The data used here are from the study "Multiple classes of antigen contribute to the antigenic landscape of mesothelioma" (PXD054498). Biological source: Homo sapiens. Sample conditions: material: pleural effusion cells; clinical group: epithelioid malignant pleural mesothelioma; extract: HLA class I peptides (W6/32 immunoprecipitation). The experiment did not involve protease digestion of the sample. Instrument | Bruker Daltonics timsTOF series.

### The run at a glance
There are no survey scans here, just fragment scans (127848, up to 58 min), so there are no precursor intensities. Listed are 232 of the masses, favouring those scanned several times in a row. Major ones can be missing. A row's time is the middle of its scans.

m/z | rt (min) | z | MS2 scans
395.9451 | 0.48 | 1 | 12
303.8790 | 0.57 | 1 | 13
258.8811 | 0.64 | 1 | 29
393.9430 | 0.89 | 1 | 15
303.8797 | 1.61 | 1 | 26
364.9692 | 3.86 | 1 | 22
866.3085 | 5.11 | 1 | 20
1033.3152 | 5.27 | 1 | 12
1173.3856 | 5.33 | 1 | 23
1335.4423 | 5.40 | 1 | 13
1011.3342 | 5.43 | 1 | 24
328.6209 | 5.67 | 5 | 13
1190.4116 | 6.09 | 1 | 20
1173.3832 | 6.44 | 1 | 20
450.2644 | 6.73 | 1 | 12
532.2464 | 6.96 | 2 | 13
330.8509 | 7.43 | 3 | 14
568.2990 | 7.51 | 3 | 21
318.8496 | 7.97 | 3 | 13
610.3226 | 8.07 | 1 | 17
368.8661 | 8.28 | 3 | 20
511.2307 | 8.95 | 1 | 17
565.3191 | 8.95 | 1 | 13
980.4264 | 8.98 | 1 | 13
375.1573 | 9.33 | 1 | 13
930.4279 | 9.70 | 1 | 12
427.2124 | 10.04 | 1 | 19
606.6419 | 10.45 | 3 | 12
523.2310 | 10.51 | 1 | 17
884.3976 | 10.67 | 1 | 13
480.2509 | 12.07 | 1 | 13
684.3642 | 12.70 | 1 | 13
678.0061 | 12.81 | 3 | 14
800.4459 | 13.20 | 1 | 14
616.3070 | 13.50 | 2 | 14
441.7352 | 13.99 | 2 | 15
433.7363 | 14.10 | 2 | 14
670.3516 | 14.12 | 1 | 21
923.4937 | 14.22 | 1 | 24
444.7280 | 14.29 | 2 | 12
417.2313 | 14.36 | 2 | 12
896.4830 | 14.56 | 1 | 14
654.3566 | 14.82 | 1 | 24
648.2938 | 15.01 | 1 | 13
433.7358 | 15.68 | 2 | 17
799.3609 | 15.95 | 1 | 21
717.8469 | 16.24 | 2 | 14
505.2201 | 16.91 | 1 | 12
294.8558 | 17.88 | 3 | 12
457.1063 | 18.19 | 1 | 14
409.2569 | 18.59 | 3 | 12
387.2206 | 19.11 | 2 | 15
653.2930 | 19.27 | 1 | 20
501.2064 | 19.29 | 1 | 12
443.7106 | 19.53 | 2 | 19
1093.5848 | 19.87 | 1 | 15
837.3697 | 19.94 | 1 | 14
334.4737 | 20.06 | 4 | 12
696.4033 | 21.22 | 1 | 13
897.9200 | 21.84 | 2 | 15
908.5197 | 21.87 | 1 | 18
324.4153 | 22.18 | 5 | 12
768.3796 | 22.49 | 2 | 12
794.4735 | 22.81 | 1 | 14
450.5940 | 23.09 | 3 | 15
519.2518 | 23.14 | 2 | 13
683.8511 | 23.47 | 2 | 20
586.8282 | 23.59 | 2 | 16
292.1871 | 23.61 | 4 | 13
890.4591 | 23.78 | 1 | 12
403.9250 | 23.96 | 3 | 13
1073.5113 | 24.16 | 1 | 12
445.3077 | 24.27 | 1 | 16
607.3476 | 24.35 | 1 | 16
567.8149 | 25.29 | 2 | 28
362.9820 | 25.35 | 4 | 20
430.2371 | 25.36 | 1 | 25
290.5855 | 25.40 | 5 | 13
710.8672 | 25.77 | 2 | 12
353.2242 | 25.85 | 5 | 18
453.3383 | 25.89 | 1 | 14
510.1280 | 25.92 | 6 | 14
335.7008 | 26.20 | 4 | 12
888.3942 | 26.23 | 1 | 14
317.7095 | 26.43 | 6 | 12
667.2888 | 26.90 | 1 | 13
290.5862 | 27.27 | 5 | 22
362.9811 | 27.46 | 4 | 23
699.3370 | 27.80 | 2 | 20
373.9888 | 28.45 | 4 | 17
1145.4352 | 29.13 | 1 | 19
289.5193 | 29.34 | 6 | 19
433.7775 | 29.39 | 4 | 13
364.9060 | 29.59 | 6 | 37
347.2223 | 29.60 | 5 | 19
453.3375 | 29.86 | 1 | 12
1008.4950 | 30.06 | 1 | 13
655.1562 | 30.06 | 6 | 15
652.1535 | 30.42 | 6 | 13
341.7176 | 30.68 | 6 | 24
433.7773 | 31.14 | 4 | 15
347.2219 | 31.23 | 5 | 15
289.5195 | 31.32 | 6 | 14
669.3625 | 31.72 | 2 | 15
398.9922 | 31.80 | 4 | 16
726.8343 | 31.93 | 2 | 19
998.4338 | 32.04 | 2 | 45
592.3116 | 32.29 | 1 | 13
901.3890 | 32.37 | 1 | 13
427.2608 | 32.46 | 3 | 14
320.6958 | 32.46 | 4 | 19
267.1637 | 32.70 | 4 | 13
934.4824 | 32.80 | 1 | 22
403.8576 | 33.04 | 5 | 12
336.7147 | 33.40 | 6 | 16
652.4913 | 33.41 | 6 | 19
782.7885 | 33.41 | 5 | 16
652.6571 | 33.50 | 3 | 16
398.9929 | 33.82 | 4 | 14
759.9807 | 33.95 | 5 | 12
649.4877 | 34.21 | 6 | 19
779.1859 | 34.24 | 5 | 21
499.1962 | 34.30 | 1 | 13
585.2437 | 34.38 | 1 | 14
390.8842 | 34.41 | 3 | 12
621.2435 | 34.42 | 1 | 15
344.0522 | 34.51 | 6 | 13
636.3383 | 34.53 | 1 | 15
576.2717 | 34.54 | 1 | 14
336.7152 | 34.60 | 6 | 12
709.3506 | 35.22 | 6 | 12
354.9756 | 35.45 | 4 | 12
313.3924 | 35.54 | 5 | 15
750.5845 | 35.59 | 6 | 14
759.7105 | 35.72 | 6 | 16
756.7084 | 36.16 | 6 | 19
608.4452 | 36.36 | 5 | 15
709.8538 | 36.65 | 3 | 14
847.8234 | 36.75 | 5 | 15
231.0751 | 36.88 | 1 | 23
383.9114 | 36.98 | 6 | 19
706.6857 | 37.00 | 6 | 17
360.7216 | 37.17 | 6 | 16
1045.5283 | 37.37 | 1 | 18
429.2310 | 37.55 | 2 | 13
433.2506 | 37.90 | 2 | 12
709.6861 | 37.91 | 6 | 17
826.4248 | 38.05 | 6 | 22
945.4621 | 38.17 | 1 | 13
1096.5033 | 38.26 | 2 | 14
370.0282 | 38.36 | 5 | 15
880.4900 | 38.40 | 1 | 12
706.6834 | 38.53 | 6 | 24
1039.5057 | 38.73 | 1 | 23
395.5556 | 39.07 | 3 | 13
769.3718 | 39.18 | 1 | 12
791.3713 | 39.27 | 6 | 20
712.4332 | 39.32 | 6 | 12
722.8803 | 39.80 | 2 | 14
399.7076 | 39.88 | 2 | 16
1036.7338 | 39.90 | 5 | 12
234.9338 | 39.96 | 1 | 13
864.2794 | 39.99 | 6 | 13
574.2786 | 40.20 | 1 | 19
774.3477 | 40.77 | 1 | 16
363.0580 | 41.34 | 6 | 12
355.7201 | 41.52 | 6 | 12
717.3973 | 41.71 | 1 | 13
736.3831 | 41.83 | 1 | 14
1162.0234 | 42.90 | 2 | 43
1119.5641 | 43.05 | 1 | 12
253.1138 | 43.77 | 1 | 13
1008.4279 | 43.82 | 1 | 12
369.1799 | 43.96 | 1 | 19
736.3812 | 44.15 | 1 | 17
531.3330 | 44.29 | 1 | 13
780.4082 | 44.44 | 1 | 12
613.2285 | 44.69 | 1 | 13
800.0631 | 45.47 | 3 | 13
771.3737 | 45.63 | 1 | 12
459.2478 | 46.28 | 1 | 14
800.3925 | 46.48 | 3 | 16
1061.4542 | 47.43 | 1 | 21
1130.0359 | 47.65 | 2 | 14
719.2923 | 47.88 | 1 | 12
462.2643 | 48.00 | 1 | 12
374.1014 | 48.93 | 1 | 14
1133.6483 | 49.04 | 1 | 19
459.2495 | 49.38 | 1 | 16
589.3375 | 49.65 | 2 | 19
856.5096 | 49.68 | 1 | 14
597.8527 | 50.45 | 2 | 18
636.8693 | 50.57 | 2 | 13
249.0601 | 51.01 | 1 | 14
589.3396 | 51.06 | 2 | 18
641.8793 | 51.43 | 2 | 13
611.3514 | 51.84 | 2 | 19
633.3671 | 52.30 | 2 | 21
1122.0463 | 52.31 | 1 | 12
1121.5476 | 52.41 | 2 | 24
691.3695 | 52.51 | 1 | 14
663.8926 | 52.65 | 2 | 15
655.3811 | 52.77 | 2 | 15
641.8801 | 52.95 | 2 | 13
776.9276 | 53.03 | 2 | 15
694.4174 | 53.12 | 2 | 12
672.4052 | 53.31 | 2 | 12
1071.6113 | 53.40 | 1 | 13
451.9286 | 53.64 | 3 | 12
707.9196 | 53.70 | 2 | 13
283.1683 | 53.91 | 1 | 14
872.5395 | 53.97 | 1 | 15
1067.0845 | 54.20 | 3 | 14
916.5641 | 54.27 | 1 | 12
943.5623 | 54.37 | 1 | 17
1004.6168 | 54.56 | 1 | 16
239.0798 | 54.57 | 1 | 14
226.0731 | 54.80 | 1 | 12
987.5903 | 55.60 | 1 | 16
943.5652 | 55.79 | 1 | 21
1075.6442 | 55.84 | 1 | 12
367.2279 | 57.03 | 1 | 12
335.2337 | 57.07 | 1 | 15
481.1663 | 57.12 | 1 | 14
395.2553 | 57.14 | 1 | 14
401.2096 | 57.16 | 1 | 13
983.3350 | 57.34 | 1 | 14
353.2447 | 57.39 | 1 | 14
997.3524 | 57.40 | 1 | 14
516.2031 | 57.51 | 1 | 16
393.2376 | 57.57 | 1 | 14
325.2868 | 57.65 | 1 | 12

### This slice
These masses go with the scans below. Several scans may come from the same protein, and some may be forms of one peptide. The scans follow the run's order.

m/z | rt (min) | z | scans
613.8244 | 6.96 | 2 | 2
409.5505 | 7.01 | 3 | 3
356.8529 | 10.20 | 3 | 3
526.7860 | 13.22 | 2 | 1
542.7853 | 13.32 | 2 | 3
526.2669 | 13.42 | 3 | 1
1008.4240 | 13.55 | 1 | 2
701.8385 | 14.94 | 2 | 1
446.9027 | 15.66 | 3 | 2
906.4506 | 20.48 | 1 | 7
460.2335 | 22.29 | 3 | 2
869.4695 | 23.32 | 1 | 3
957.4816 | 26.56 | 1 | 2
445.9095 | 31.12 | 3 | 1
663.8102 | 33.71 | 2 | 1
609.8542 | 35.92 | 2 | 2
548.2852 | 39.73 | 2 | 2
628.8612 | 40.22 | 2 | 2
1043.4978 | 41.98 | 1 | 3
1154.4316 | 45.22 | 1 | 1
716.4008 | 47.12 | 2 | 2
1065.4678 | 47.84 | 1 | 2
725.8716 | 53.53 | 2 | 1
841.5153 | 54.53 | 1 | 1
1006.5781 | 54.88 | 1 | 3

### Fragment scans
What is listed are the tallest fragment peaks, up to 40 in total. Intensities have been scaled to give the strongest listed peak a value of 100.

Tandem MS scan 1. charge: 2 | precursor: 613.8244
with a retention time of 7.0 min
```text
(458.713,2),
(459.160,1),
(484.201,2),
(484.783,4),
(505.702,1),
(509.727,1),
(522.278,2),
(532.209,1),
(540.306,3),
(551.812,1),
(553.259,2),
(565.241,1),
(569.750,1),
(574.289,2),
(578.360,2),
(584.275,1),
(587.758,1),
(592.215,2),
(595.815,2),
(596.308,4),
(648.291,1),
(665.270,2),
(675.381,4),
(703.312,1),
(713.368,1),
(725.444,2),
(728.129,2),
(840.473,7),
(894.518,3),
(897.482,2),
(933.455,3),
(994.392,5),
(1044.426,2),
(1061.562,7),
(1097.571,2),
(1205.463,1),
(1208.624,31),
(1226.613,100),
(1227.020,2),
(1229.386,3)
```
Suggested sequence: EEKDFRKKF (prob. 99%)
Peak labels: 578.360 is y4 | 725.444 is y5 | 840.473 is y6 | 484.783 is y7(2+) | 1097.571 is y8 | 933.455 is b7 | 1061.562 is b8 | 540.306 is y8-H2O(2+) | 484.201 is b4-H2O | 458.713 is b7-NH3(2+) | 522.278 is b8-H2O(2+)

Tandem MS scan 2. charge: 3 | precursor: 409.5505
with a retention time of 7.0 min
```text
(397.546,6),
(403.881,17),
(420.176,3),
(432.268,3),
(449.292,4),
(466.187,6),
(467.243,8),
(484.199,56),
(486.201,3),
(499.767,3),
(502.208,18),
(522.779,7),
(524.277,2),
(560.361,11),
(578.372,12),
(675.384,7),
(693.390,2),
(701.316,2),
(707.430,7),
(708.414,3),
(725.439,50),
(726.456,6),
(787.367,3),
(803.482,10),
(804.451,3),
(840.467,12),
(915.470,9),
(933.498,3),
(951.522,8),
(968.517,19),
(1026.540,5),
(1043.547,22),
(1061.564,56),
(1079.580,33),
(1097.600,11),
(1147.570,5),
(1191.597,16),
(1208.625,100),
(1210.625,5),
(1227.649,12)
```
Same neutral mass as scan 1, in a different charge state and at about the same time. Recurring here: scan 1's b8, y4, y5 and y6.
Suggested sequence: EEKDFRKKF (prob. 99%)
Peak labels: 578.372 is y4 | 725.439 is y5 | 840.467 is y6 | 1097.600 is y8 | 502.208 is b4 | 467.243 is b7(2+) | 1061.564 is b8 | 560.361 is y4-H2O | 708.414 is y5-NH3 | 1079.580 is y8-H2O | 484.199 is b4-H2O | 787.367 is b6-H2O | 1043.547 is b8-H2O | 403.881 is parent-NH3(3+) | 432.268 is internal FRK

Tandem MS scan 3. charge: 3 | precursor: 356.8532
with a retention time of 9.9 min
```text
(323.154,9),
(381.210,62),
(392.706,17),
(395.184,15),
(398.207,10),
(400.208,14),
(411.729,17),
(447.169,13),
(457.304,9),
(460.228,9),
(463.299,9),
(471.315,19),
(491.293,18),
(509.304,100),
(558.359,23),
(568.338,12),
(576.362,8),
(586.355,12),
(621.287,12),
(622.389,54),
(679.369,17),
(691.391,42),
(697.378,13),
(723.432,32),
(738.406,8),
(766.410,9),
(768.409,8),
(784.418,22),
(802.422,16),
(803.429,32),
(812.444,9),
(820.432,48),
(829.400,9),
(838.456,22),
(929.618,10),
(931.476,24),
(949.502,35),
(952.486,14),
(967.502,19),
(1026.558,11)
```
Suggested sequence: TEDTIKKSF (prob. 99%)
Peak labels: 381.210 is y3 | 509.304 is y4 | 622.389 is y5 | 723.432 is y6 | 838.456 is y7 | 967.502 is y8 | 447.169 is b4 | 491.293 is y4-H2O | 400.208 is b7-NH3(2+) | 457.304 is internal IKKS

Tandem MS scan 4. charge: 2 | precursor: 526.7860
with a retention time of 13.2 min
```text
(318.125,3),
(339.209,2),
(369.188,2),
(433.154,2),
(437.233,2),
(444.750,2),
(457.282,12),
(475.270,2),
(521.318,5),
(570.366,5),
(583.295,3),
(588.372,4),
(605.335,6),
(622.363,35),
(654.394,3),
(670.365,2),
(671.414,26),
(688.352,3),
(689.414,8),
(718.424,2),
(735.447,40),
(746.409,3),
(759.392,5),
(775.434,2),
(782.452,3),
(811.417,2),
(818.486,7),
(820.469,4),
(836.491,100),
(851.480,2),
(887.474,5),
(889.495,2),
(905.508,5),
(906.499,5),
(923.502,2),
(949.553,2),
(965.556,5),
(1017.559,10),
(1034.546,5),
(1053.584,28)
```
Suggested sequence: SETLTRAKF (prob. 99%)
Peak labels: 521.318 is y4 | 622.363 is y5 | 735.447 is y6 | 836.491 is y7 | 965.556 is y8 | 318.125 is b3 | 688.352 is b6 | 759.392 is b7 | 887.474 is b8 | 605.335 is y5-NH3 | 718.424 is y6-NH3 | 818.486 is y7-H2O | 670.365 is b6-H2O | 457.282 is internal TRAK

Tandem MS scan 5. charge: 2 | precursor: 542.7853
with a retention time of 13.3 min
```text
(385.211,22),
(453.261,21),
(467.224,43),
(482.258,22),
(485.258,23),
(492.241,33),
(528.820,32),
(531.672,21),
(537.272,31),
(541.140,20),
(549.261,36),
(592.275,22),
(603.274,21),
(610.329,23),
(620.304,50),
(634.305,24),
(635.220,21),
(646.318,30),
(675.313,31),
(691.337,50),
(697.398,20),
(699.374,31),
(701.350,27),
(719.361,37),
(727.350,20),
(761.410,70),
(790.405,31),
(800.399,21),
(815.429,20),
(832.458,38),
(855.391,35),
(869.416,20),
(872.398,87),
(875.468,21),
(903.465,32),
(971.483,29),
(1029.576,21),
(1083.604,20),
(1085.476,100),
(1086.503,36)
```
Suggested sequence: IVKEYQAAY (prob. 99%)
Peak labels: 872.398 is y7 | 971.483 is y8 | 761.410 is b6 | 832.458 is b7 | 903.465 is b8 | 855.391 is y7-NH3 | 453.261 is b4-NH3 | 815.429 is b7-NH3 | 549.261 is internal KEYQ

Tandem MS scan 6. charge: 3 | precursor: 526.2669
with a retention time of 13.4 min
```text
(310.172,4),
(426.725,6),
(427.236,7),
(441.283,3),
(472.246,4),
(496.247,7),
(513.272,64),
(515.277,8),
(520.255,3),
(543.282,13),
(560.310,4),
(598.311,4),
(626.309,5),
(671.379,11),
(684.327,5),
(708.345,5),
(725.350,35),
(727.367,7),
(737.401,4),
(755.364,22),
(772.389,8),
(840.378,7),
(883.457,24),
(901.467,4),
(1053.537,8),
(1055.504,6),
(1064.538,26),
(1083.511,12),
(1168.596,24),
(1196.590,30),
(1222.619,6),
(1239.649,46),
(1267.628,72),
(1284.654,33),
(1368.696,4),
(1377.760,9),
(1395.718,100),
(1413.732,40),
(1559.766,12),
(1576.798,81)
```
Suggested sequence: RQLDPDDRSLAKY (prob. 99%)
Peak labels: 310.172 is y2 | 426.725 is y7(2+) | 1064.538 is y9 | 513.272 is b4 | 725.350 is b6 | 840.378 is b7 | 1083.511 is b9 | 1196.590 is b10 | 1267.628 is b11 | 1395.718 is b12 | 496.247 is b4-NH3 | 1055.504 is a9 | 1168.596 is a10 | 1576.798 is parent | 472.246 is internal DRSL | 684.327 is internal PDDRSL

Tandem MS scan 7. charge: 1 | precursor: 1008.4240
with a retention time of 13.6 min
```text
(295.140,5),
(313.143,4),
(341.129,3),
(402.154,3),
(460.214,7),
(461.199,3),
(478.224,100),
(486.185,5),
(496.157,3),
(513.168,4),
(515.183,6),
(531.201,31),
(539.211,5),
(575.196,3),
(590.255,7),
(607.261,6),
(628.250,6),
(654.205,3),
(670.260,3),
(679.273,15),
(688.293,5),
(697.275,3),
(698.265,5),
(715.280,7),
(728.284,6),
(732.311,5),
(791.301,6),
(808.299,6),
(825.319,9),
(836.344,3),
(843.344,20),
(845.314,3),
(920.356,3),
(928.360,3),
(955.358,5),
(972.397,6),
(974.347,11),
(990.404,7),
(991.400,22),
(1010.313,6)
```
Suggested sequence: ATDNEPSQF (prob. 99%)
Peak labels: 478.224 is y4 | 607.261 is y5 | 836.344 is y7 | 402.154 is b4 | 531.201 is b5 | 628.250 is b6 | 715.280 is b7 | 843.344 is b8 | 460.214 is y4-H2O | 461.199 is y4-NH3 | 590.255 is y5-NH3 | 920.356 is y8-NH3 | 697.275 is b7-H2O | 698.265 is b7-NH3 | 825.319 is b8-H2O | 990.404 is parent-H2O | 991.400 is parent-NH3 | 295.140 is internal PSQ-H2O | 313.143 is internal PSQ

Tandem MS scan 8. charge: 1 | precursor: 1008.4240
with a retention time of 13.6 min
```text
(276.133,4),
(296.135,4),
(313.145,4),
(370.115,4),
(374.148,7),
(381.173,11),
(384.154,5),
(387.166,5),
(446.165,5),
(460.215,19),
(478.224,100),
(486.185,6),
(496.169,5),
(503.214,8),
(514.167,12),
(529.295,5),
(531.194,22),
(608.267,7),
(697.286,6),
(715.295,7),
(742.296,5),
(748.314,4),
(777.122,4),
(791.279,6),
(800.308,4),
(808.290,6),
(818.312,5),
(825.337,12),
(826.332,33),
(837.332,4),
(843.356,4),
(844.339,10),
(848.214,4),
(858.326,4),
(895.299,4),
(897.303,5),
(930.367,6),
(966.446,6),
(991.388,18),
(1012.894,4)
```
Same precursor as scan 7 and at about the same time. The peaks in common include scan 7's b5, b7, b8 and y4.
Suggested sequence: ATDNEPSQF (prob. 99%)
Peak labels: 381.173 is y3 | 478.224 is y4 | 531.194 is b5 | 715.295 is b7 | 843.356 is b8 | 276.133 is y2-H2O | 460.215 is y4-H2O | 818.312 is y7-H2O | 384.154 is b4-H2O | 514.167 is b5-NH3 | 697.286 is b7-H2O | 825.337 is b8-H2O | 826.332 is b8-NH3 | 991.388 is parent-NH3 | 313.145 is internal PSQ

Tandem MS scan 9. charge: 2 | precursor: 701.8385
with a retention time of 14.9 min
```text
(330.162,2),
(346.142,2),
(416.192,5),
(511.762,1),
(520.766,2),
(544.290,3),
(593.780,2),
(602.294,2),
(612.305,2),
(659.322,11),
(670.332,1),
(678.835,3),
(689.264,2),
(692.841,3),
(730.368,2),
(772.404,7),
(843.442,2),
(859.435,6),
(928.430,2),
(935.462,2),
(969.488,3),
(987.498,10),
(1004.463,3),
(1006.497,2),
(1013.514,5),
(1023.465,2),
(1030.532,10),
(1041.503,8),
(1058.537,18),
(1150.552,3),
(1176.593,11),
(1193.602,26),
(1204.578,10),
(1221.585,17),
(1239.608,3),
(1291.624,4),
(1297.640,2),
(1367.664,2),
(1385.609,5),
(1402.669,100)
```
Suggested sequence: RQMKDISQAYY (prob. 99%)
Peak labels: 416.192 is b3 | 544.290 is b4 | 659.322 is b5 | 330.162 is b5(2+) | 772.404 is b6 | 859.435 is b7 | 987.498 is b8 | 1058.537 is b9 | 1221.585 is b10 | 969.488 is b8-H2O | 1041.503 is b9-NH3 | 520.766 is b9-H2O(2+) | 1204.578 is b10-NH3 | 602.294 is b10-H2O(2+) | 1030.532 is a9 | 1193.602 is a10 | 692.841 is parent-H2O(2+) | 1402.669 is parent

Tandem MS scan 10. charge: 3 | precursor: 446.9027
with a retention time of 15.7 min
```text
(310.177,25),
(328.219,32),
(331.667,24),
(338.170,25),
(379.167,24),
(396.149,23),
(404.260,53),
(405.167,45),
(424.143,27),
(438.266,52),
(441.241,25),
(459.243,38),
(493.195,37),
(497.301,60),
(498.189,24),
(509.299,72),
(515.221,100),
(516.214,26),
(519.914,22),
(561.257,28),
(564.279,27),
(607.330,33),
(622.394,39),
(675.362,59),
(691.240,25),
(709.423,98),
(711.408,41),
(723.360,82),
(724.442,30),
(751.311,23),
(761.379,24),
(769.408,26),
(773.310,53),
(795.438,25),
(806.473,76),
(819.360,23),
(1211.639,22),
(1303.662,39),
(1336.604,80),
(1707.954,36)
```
Suggested sequence: QEFQPSIAKKY (prob. 99%)
Peak labels: 310.177 is y2 | 438.266 is y3 | 509.299 is y4 | 622.394 is y5 | 709.423 is y6 | 806.473 is y7 | 405.167 is b3 | 459.243 is y8-NH3(2+) | 515.221 is b4-H2O | 516.214 is b4-NH3 | 441.241 is parent-NH3(3+) | 497.301 is internal PSIAK

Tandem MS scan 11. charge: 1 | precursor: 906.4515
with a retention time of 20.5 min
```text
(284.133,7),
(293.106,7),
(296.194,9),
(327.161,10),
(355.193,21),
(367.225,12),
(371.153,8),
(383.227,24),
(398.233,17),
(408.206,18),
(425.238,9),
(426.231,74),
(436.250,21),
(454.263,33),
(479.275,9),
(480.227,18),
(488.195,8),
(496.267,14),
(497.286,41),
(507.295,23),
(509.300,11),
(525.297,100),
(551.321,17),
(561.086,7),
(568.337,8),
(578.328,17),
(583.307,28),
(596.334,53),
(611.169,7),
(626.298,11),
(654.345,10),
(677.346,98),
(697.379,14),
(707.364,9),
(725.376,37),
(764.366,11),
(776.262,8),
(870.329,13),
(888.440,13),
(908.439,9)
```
Suggested sequence: AASPVVAEY (prob. 99%)
Peak labels: 677.346 is y6 | 764.366 is y7 | 327.161 is b4 | 426.231 is b5 | 525.297 is b6 | 596.334 is b7 | 725.376 is b8 | 293.106 is y2-H2O | 578.328 is b7-H2O | 707.364 is b8-H2O | 398.233 is a5 | 568.337 is a7 | 697.379 is a8 | 888.440 is parent-H2O | 296.194 is internal PVV | 355.193 is internal ASPV | 367.225 is internal PVVA | 383.227 is internal SPVV | 496.267 is internal PVVAE

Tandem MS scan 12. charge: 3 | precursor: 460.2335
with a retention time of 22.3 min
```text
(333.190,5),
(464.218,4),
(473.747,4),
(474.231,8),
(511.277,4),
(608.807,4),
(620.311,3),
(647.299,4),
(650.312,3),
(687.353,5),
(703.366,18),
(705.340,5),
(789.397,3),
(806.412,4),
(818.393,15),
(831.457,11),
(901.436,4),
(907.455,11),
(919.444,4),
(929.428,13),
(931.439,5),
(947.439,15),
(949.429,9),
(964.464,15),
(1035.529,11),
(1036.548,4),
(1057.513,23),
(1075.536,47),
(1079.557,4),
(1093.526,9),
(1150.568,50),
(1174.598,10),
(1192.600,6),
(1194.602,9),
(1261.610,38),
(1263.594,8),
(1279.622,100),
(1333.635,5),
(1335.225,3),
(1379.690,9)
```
Suggested sequence: VEDKTRWMKW (prob. 99%)
Peak labels: 333.190 is y2 | 464.218 is y3 | 650.312 is y4 | 806.412 is y5 | 907.455 is y6 | 1035.529 is y7 | 1150.568 is y8 | 1279.622 is y9 | 1174.598 is b9 | 789.397 is y5-NH3 | 1261.610 is y9-H2O | 474.231 is internal RWM | 1036.548 is y7 iso1

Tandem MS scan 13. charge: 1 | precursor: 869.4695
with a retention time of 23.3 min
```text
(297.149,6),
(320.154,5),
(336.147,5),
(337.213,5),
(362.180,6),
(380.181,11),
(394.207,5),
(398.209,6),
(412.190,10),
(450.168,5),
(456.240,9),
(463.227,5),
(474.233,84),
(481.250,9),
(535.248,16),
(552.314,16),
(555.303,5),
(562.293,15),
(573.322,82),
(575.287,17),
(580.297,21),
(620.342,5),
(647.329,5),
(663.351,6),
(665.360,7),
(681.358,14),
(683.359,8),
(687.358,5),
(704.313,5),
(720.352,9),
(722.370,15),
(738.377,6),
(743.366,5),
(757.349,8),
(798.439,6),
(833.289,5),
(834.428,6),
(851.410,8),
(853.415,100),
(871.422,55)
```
Suggested sequence: APQPSVTGL (prob. 99%)
Peak labels: 573.322 is y6 | 798.439 is y8 | 297.149 is b3 | 394.207 is b4 | 481.250 is b5 | 580.297 is b6 | 681.358 is b7 | 738.377 is b8 | 555.303 is y6-H2O | 683.359 is y7-H2O | 463.227 is b5-H2O | 562.293 is b6-H2O | 663.351 is b7-H2O | 720.352 is b8-H2O | 552.314 is a6

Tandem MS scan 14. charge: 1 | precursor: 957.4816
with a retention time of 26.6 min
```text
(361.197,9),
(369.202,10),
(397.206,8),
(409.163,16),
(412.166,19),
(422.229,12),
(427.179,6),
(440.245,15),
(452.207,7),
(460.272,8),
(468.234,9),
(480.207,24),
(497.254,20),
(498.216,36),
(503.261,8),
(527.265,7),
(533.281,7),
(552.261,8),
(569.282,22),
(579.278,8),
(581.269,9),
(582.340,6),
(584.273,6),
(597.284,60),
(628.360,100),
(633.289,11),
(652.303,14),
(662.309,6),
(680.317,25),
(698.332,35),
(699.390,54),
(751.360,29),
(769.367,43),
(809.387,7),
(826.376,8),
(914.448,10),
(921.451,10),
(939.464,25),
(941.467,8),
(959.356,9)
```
Suggested sequence: EEAPAVTAGL (prob. 99%)
Peak labels: 460.272 is y5 | 628.360 is y7 | 699.390 is y8 | 427.179 is b4 | 498.216 is b5 | 597.284 is b6 | 698.332 is b7 | 769.367 is b8 | 826.376 is b9 | 480.207 is b5-H2O | 579.278 is b6-H2O | 680.317 is b7-H2O | 751.360 is b8-H2O | 569.282 is a6 | 939.464 is parent-H2O | 440.245 is internal PAVTA

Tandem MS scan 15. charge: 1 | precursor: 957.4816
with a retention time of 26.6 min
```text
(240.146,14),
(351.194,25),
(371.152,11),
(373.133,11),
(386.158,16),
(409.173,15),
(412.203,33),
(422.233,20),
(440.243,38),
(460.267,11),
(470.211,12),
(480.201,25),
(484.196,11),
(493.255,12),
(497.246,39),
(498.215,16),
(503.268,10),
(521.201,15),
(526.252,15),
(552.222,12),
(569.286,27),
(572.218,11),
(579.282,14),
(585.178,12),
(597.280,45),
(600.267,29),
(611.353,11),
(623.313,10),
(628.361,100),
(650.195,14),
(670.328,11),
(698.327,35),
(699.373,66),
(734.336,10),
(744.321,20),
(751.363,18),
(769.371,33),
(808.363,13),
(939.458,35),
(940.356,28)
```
Same precursor as scan 14 and at about the same time. Recurring here: that scan's b5, b6, b7, b8, y5 and y7.
Suggested sequence: EEAPAVTAGL (prob. 99%)
Peak labels: 460.267 is y5 | 628.361 is y7 | 498.215 is b5 | 597.280 is b6 | 698.327 is b7 | 769.371 is b8 | 480.201 is b5-H2O | 751.363 is b8-H2O | 808.363 is b9-H2O | 569.286 is a6 | 670.328 is a7 | 939.458 is parent-H2O | 440.243 is internal PAVTA

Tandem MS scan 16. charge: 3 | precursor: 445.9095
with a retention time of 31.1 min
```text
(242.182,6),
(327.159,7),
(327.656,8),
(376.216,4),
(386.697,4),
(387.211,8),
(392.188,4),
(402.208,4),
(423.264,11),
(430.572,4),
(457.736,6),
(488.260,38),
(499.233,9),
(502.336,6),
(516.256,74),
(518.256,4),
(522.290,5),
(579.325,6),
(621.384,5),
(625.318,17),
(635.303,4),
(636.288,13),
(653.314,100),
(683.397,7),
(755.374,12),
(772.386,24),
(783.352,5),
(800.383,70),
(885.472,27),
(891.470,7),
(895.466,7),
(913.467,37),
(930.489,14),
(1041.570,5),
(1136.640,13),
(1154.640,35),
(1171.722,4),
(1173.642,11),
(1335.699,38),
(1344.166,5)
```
Suggested sequence: RVMEHFIKLY (prob. 99%)
Peak labels: 423.264 is y3 | 683.397 is y5 | 387.211 is b3 | 516.256 is b4 | 653.314 is b5 | 327.159 is b5(2+) | 800.383 is b6 | 913.467 is b7 | 1041.570 is b8 | 1154.640 is b9 | 499.233 is b4-NH3 | 635.303 is b5-H2O | 636.288 is b5-NH3 | 783.352 is b6-NH3 | 392.188 is b6-NH3(2+) | 895.466 is b7-H2O | 1136.640 is b9-H2O | 488.260 is a4 | 625.318 is a5 | 772.386 is a6 | 885.472 is a7 | 1335.699 is parent | 242.182 is internal IK | 502.336 is internal FIKL

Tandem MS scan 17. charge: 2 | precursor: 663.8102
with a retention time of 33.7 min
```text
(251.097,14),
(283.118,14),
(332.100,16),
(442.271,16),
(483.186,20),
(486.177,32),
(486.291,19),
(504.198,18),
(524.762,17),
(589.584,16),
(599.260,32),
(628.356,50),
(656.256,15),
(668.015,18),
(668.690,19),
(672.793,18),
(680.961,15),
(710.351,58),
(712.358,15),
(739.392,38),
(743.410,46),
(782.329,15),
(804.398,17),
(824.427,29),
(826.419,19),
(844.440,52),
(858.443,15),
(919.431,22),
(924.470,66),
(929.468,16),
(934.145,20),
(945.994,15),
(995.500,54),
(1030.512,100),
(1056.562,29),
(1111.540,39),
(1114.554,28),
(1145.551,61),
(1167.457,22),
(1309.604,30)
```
Suggested sequence: SEDATIKVWDY (prob. 99%)
Peak labels: 483.186 is y3 | 710.351 is y5 | 924.470 is y7 | 995.500 is y8 | 332.100 is b3 | 504.198 is b5 | 844.440 is b8 | 1030.512 is b9 | 1145.551 is b10 | 486.177 is b5-H2O | 599.260 is b6-H2O | 826.419 is b8-H2O

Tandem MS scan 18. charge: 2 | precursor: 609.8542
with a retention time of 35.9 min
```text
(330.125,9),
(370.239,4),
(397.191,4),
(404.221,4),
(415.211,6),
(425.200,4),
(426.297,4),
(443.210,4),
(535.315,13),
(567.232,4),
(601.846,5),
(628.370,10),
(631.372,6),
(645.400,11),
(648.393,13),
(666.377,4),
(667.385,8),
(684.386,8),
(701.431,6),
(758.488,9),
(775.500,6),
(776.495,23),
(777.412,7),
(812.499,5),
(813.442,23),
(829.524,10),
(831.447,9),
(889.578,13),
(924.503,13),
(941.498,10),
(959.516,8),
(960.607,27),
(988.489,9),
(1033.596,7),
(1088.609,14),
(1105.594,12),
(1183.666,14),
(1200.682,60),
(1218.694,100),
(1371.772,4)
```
Suggested sequence: EEALKIFQKI (prob. 99%)
Peak labels: 535.315 is y4 | 648.393 is y5 | 776.495 is y6 | 889.578 is y7 | 960.607 is y8 | 330.125 is b3 | 443.210 is b4 | 684.386 is b6 | 831.447 is b7 | 959.516 is b8 | 370.239 is y3-H2O | 631.372 is y5-NH3 | 425.200 is b4-H2O | 666.377 is b6-H2O | 813.442 is b7-H2O | 941.498 is b8-H2O | 415.211 is a4 | 1218.694 is parent | 404.221 is internal FQK | 426.297 is internal ALKI

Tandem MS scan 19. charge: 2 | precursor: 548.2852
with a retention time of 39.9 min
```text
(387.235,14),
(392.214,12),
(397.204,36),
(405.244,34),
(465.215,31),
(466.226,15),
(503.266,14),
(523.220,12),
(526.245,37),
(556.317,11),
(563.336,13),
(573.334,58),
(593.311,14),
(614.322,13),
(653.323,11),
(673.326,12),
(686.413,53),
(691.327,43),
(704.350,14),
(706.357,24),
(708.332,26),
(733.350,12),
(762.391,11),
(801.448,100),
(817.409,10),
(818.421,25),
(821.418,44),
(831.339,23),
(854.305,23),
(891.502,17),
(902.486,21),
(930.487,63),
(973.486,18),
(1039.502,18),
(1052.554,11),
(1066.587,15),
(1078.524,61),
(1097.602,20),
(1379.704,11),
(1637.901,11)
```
Suggested sequence: KYLPALDEF (prob. 99%)
Peak labels: 523.220 is y4 | 691.327 is y6 | 405.244 is b3 | 573.334 is b5 | 686.413 is b6 | 801.448 is b7 | 930.487 is b8 | 673.326 is y6-H2O | 387.235 is b3-H2O | 556.317 is b5-NH3 | 392.214 is b7-H2O(2+) | 902.486 is a8 | 397.204 is internal PALD | 526.245 is internal PALDE

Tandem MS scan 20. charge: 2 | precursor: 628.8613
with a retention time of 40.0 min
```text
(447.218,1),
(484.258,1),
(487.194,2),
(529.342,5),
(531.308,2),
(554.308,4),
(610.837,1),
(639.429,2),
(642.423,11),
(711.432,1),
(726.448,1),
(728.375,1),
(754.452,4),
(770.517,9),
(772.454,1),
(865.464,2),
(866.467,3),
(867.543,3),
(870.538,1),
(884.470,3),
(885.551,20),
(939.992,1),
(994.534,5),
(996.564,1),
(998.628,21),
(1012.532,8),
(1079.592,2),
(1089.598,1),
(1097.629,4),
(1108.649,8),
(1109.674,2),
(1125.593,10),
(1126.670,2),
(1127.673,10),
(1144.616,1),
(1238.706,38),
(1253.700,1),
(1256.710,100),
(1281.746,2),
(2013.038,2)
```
Suggested sequence: EELDKLRQLL (prob. 99%)
Peak labels: 529.342 is y4 | 642.423 is y5 | 770.517 is y6 | 885.551 is y7 | 998.628 is y8 | 1127.673 is y9 | 487.194 is b4 | 728.375 is b6 | 884.470 is b7 | 1012.532 is b8 | 1125.593 is b9 | 867.543 is y7-H2O | 1109.674 is y9-H2O | 866.467 is b7-H2O | 994.534 is b8-H2O | 554.308 is b9-H2O(2+) | 1097.629 is a9 | 1256.710 is parent

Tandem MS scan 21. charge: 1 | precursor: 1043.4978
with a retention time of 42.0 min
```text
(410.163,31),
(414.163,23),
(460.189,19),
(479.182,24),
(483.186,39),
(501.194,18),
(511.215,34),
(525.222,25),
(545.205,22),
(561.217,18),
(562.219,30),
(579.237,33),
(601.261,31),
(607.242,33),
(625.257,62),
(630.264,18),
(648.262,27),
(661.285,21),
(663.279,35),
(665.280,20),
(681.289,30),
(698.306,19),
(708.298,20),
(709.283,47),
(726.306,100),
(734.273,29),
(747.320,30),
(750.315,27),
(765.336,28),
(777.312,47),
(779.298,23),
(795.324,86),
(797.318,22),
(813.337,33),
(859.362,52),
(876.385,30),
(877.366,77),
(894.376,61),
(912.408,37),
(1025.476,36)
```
Suggested sequence: FFDTNTSVL (prob. 99%)
Peak labels: 511.215 is b4 | 625.257 is b5 | 726.306 is b6 | 813.337 is b7 | 912.408 is b8 | 607.242 is b5-H2O | 708.298 is b6-H2O | 709.283 is b6-NH3 | 795.324 is b7-H2O | 698.306 is a6

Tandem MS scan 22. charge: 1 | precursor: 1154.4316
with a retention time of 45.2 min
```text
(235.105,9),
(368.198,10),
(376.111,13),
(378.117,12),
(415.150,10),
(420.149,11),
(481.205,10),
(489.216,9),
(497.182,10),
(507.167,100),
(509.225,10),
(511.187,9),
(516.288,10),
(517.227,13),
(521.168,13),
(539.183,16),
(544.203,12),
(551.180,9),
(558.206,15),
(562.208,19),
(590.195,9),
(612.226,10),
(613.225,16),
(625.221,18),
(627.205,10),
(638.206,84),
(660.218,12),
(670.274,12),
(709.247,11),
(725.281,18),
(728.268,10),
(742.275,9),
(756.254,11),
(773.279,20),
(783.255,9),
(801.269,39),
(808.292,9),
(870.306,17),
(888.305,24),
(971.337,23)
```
Suggested sequence: DFDEMYSTF (prob. 99%)
Peak labels: 517.227 is y4 | 507.167 is b4 | 638.206 is b5 | 801.269 is b6 | 888.305 is b7 | 783.255 is b6-H2O | 870.306 is b7-H2O | 971.337 is b8-H2O | 235.105 is a2 | 773.279 is a6 | 376.111 is internal DEM | 511.187 is internal EMYS | 539.183 is internal DEMY

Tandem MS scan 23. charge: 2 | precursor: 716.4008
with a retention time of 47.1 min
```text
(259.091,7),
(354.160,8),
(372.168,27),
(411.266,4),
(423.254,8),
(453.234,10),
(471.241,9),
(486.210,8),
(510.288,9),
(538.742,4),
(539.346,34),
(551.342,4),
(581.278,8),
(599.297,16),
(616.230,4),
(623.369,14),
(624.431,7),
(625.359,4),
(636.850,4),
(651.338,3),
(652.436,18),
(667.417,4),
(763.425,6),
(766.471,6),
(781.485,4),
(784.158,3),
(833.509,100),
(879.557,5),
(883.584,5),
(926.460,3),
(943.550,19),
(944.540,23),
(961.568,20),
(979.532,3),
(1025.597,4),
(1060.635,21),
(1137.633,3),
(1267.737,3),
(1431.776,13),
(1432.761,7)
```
Suggested sequence: EEIVQPIISKLY (prob. 99%)
Peak labels: 423.254 is y3 | 510.288 is y4 | 623.369 is y5 | 833.509 is y7 | 961.568 is y8 | 1060.635 is y9 | 259.091 is b2 | 372.168 is b3 | 471.241 is b4 | 599.297 is b5 | 1137.633 is b10 | 943.550 is y8-H2O | 944.540 is y8-NH3 | 354.160 is b3-H2O | 453.234 is b4-H2O | 581.278 is b5-H2O | 539.346 is internal PIISK | 652.436 is internal PIISKL

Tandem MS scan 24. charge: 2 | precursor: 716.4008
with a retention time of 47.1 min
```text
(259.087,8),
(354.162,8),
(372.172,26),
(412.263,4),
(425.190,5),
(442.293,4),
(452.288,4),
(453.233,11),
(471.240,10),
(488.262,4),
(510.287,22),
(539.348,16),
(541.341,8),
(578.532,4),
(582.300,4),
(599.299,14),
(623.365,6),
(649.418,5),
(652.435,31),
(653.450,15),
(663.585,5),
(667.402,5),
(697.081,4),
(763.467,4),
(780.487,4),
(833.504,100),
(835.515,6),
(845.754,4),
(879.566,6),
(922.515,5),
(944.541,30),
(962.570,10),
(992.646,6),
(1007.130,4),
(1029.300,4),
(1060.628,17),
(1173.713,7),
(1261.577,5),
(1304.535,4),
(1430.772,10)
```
The same precursor as scan 23 and at about the same time. The peaks in common include that scan's b2, b3, b4, b5, y4, y5, y7 and y9.
Suggested sequence: EEIVQPIISKLY (prob. 99%)
Peak labels: 510.287 is y4 | 623.365 is y5 | 833.504 is y7 | 1060.628 is y9 | 1173.713 is y10 | 259.087 is b2 | 372.172 is b3 | 471.240 is b4 | 599.299 is b5 | 922.515 is b8 | 944.541 is y8-NH3 | 354.162 is b3-H2O | 453.233 is b4-H2O | 442.293 is internal IISK | 452.288 is internal QPII | 539.348 is internal PIISK | 652.435 is internal PIISKL

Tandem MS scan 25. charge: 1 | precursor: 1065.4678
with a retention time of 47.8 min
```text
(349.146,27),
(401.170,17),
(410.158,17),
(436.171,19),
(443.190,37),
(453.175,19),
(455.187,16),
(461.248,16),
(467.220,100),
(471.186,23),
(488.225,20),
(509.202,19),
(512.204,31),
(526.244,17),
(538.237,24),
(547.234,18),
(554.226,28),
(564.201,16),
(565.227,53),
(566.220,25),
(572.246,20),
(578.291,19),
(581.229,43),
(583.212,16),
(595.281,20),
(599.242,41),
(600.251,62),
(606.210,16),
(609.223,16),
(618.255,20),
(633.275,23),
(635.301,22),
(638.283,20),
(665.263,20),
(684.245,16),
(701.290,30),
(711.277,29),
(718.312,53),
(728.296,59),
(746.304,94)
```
Suggested sequence: SYGYQFPGF (prob. 90%)
Peak labels: 467.220 is y4 | 595.281 is y5 | 471.186 is b4 | 599.242 is b5 | 746.304 is b6 | 453.175 is b4-H2O | 581.229 is b5-H2O | 728.296 is b6-H2O | 443.190 is a4 | 718.312 is a6 | 349.146 is internal GYQ | 512.204 is internal YGYQ

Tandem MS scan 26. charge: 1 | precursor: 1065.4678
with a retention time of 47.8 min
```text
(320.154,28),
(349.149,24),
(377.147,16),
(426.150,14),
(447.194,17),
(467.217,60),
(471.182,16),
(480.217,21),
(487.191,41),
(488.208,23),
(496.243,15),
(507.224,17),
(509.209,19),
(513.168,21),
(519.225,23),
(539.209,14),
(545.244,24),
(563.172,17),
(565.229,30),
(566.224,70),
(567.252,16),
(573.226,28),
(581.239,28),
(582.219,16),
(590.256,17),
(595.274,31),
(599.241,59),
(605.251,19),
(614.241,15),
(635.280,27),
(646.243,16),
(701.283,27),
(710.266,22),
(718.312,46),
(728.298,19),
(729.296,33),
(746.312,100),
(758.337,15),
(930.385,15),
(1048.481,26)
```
Same precursor as scan 25 and at about the same time. Recurring here: that scan's b4, b5, b6, y4 and y5.
Suggested sequence: SYGYQFPGF (prob. 99%)
Peak labels: 320.154 is y3 | 467.217 is y4 | 595.274 is y5 | 758.337 is y6 | 471.182 is b4 | 599.241 is b5 | 746.312 is b6 | 581.239 is b5-H2O | 582.219 is b5-NH3 | 728.298 is b6-H2O | 729.296 is b6-NH3 | 718.312 is a6 | 349.149 is internal GYQ

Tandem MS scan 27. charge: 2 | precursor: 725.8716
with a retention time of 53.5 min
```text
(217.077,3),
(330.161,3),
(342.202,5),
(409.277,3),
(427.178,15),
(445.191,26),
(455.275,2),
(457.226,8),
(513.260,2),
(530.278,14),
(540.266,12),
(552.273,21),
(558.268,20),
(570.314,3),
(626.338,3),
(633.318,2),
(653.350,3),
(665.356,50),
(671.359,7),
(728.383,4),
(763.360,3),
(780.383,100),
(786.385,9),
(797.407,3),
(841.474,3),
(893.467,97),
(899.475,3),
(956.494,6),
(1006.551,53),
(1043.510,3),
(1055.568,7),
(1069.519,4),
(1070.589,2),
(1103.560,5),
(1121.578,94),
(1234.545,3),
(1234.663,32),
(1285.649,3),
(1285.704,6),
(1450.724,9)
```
Suggested sequence: SEIDLLDIRTEF (prob. 99%)
Peak labels: 552.273 is y4 | 665.356 is y5 | 780.383 is y6 | 893.467 is y7 | 1006.551 is y8 | 1121.578 is y9 | 1234.663 is y10 | 217.077 is b2 | 330.161 is b3 | 445.191 is b4 | 558.268 is b5 | 671.359 is b6 | 786.385 is b7 | 899.475 is b8 | 1055.568 is b9 | 1285.649 is b11 | 763.360 is y6-NH3 | 1103.560 is y9-H2O | 427.178 is b4-H2O | 540.266 is b5-H2O | 653.350 is b6-H2O | 530.278 is a5 | 1450.724 is parent | 342.202 is internal IDL | 457.226 is internal DLLD

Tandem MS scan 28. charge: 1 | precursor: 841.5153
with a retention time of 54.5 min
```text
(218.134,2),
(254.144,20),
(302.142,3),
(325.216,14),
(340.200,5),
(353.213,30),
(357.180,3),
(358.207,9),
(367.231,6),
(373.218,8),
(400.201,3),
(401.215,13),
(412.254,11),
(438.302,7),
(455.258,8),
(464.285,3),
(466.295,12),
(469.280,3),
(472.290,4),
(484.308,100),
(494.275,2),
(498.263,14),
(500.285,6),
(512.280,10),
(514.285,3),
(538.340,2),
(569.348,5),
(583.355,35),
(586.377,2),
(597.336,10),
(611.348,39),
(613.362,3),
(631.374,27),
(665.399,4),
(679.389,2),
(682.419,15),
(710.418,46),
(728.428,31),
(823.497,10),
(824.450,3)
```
Suggested sequence: LPFPGVVL (prob. 99%)
Peak labels: 484.308 is y5 | 631.374 is y6 | 728.428 is y7 | 358.207 is b3 | 455.258 is b4 | 512.280 is b5 | 611.348 is b6 | 710.418 is b7 | 494.275 is b5-H2O | 583.355 is a6 | 682.419 is a7 | 823.497 is parent-H2O | 254.144 is internal PGV | 302.142 is internal FPG | 353.213 is internal PGVV | 401.215 is internal FPGV | 498.263 is internal PFPGV | 597.336 is internal PFPGVV

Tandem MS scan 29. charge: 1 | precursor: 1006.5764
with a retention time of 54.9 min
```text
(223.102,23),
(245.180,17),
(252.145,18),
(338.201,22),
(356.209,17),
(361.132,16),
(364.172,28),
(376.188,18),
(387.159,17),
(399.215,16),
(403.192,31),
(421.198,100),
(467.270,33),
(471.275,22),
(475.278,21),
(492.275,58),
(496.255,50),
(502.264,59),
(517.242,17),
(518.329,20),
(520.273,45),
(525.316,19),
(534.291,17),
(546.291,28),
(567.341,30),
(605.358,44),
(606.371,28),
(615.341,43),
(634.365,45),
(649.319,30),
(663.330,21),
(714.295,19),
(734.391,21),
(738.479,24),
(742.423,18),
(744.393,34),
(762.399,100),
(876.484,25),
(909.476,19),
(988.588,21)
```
Suggested sequence: SYLGVIELI (prob. 90%)
Peak labels: 245.180 is y2 | 421.198 is b4 | 520.273 is b5 | 762.399 is b7 | 738.479 is y7-H2O | 403.192 is b4-H2O | 502.264 is b5-H2O | 615.341 is b6-H2O | 744.393 is b7-H2O | 223.102 is a2 | 492.275 is a5 | 988.588 is parent-H2O

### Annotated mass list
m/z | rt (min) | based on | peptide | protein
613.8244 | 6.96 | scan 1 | EEKDFRKKF | FYB1
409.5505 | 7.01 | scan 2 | EEKDFRKKF | FYB1
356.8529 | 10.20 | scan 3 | TEDTIKKSF | RBM47
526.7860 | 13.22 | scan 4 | SETLTRAKF | HSPA5
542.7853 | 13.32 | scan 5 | IVKEYQAAY | ANXA3
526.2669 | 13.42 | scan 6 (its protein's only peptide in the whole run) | RQLDPDDRSLAKY | ARHGDIG (rests on one peptide)
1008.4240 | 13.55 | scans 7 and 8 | ATDNEPSQF | EMILIN2
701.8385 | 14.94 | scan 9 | RQMKDISQAYY | ANXA3
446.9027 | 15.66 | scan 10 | QEFQPSIAKKY | PPP2R5E
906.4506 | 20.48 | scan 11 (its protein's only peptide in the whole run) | AASPVVAEY | LIME1 (rests on one peptide)
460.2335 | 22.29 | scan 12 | VEDKTRWMKW | AMBRA1
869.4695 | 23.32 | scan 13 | APQPSVTGL | FKBP15
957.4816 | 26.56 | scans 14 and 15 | EEAPAVTAGL | TNFSF13B
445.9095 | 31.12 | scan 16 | RVMEHFIKLY | HSPA5
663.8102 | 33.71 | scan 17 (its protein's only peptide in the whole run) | SEDATIKVWDY | PAFAH1B1 (rests on one peptide)
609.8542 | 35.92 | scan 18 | EEALKIFQKI | CKAP5
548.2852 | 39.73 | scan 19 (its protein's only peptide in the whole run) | KYLPALDEF | GEMIN4 (rests on one peptide)
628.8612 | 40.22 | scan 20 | EELDKLRQLL | FKBP15
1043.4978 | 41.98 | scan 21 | FFDTNTSVL | CKAP5
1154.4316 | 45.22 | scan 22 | DFDEMYSTF | EMILIN2
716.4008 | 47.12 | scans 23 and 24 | EEIVQPIISKLY | HSPA5
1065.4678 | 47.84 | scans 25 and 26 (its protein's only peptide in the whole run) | SYGYQFPGF | MSI2 (rests on one peptide)
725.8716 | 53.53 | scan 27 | SEIDLLDIRTEF | ANXA3
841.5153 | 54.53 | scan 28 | LPFPGVVL | FYB1
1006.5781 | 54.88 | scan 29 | SYLGVIELI | EMILIN2

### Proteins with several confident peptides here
- Scans 1, 2 and 28: 2 peptides of FYN-binding protein 1 (FYB1, O15117). These scans cover residues 257-264 and 691-699 of its 783 residues.
- Scans 4, 16, 23 and 24: 3 peptides of Endoplasmic reticulum chaperone BiP (HSPA5, P11021). These scans cover residues 261-270, 319-327 and 624-635 of its 654 residues.
- Scans 5, 9 and 27: 3 peptides of Annexin A3 (ANXA3, P12429). These scans cover residues 56-64, 123-133 and 280-291 of its 323 residues.
- Scans 7, 8, 22 and 29: 3 peptides of EMILIN-2 (EMILIN2, Q9BXX0). These scans cover residues 143-151, 361-369 and 1033-1041 of its 1053 residues.
- Scans 13 and 20: 2 peptides of FK506-binding protein 15 (FKBP15, Q5T1M5). These scans cover residues 426-434 and 770-779 of its 1219 residues.
- Scans 18 and 21: 2 peptides of Cytoskeleton-associated protein 5 (CKAP5, Q14008). These scans cover residues 29-38 and 1253-1261 of its 2032 residues.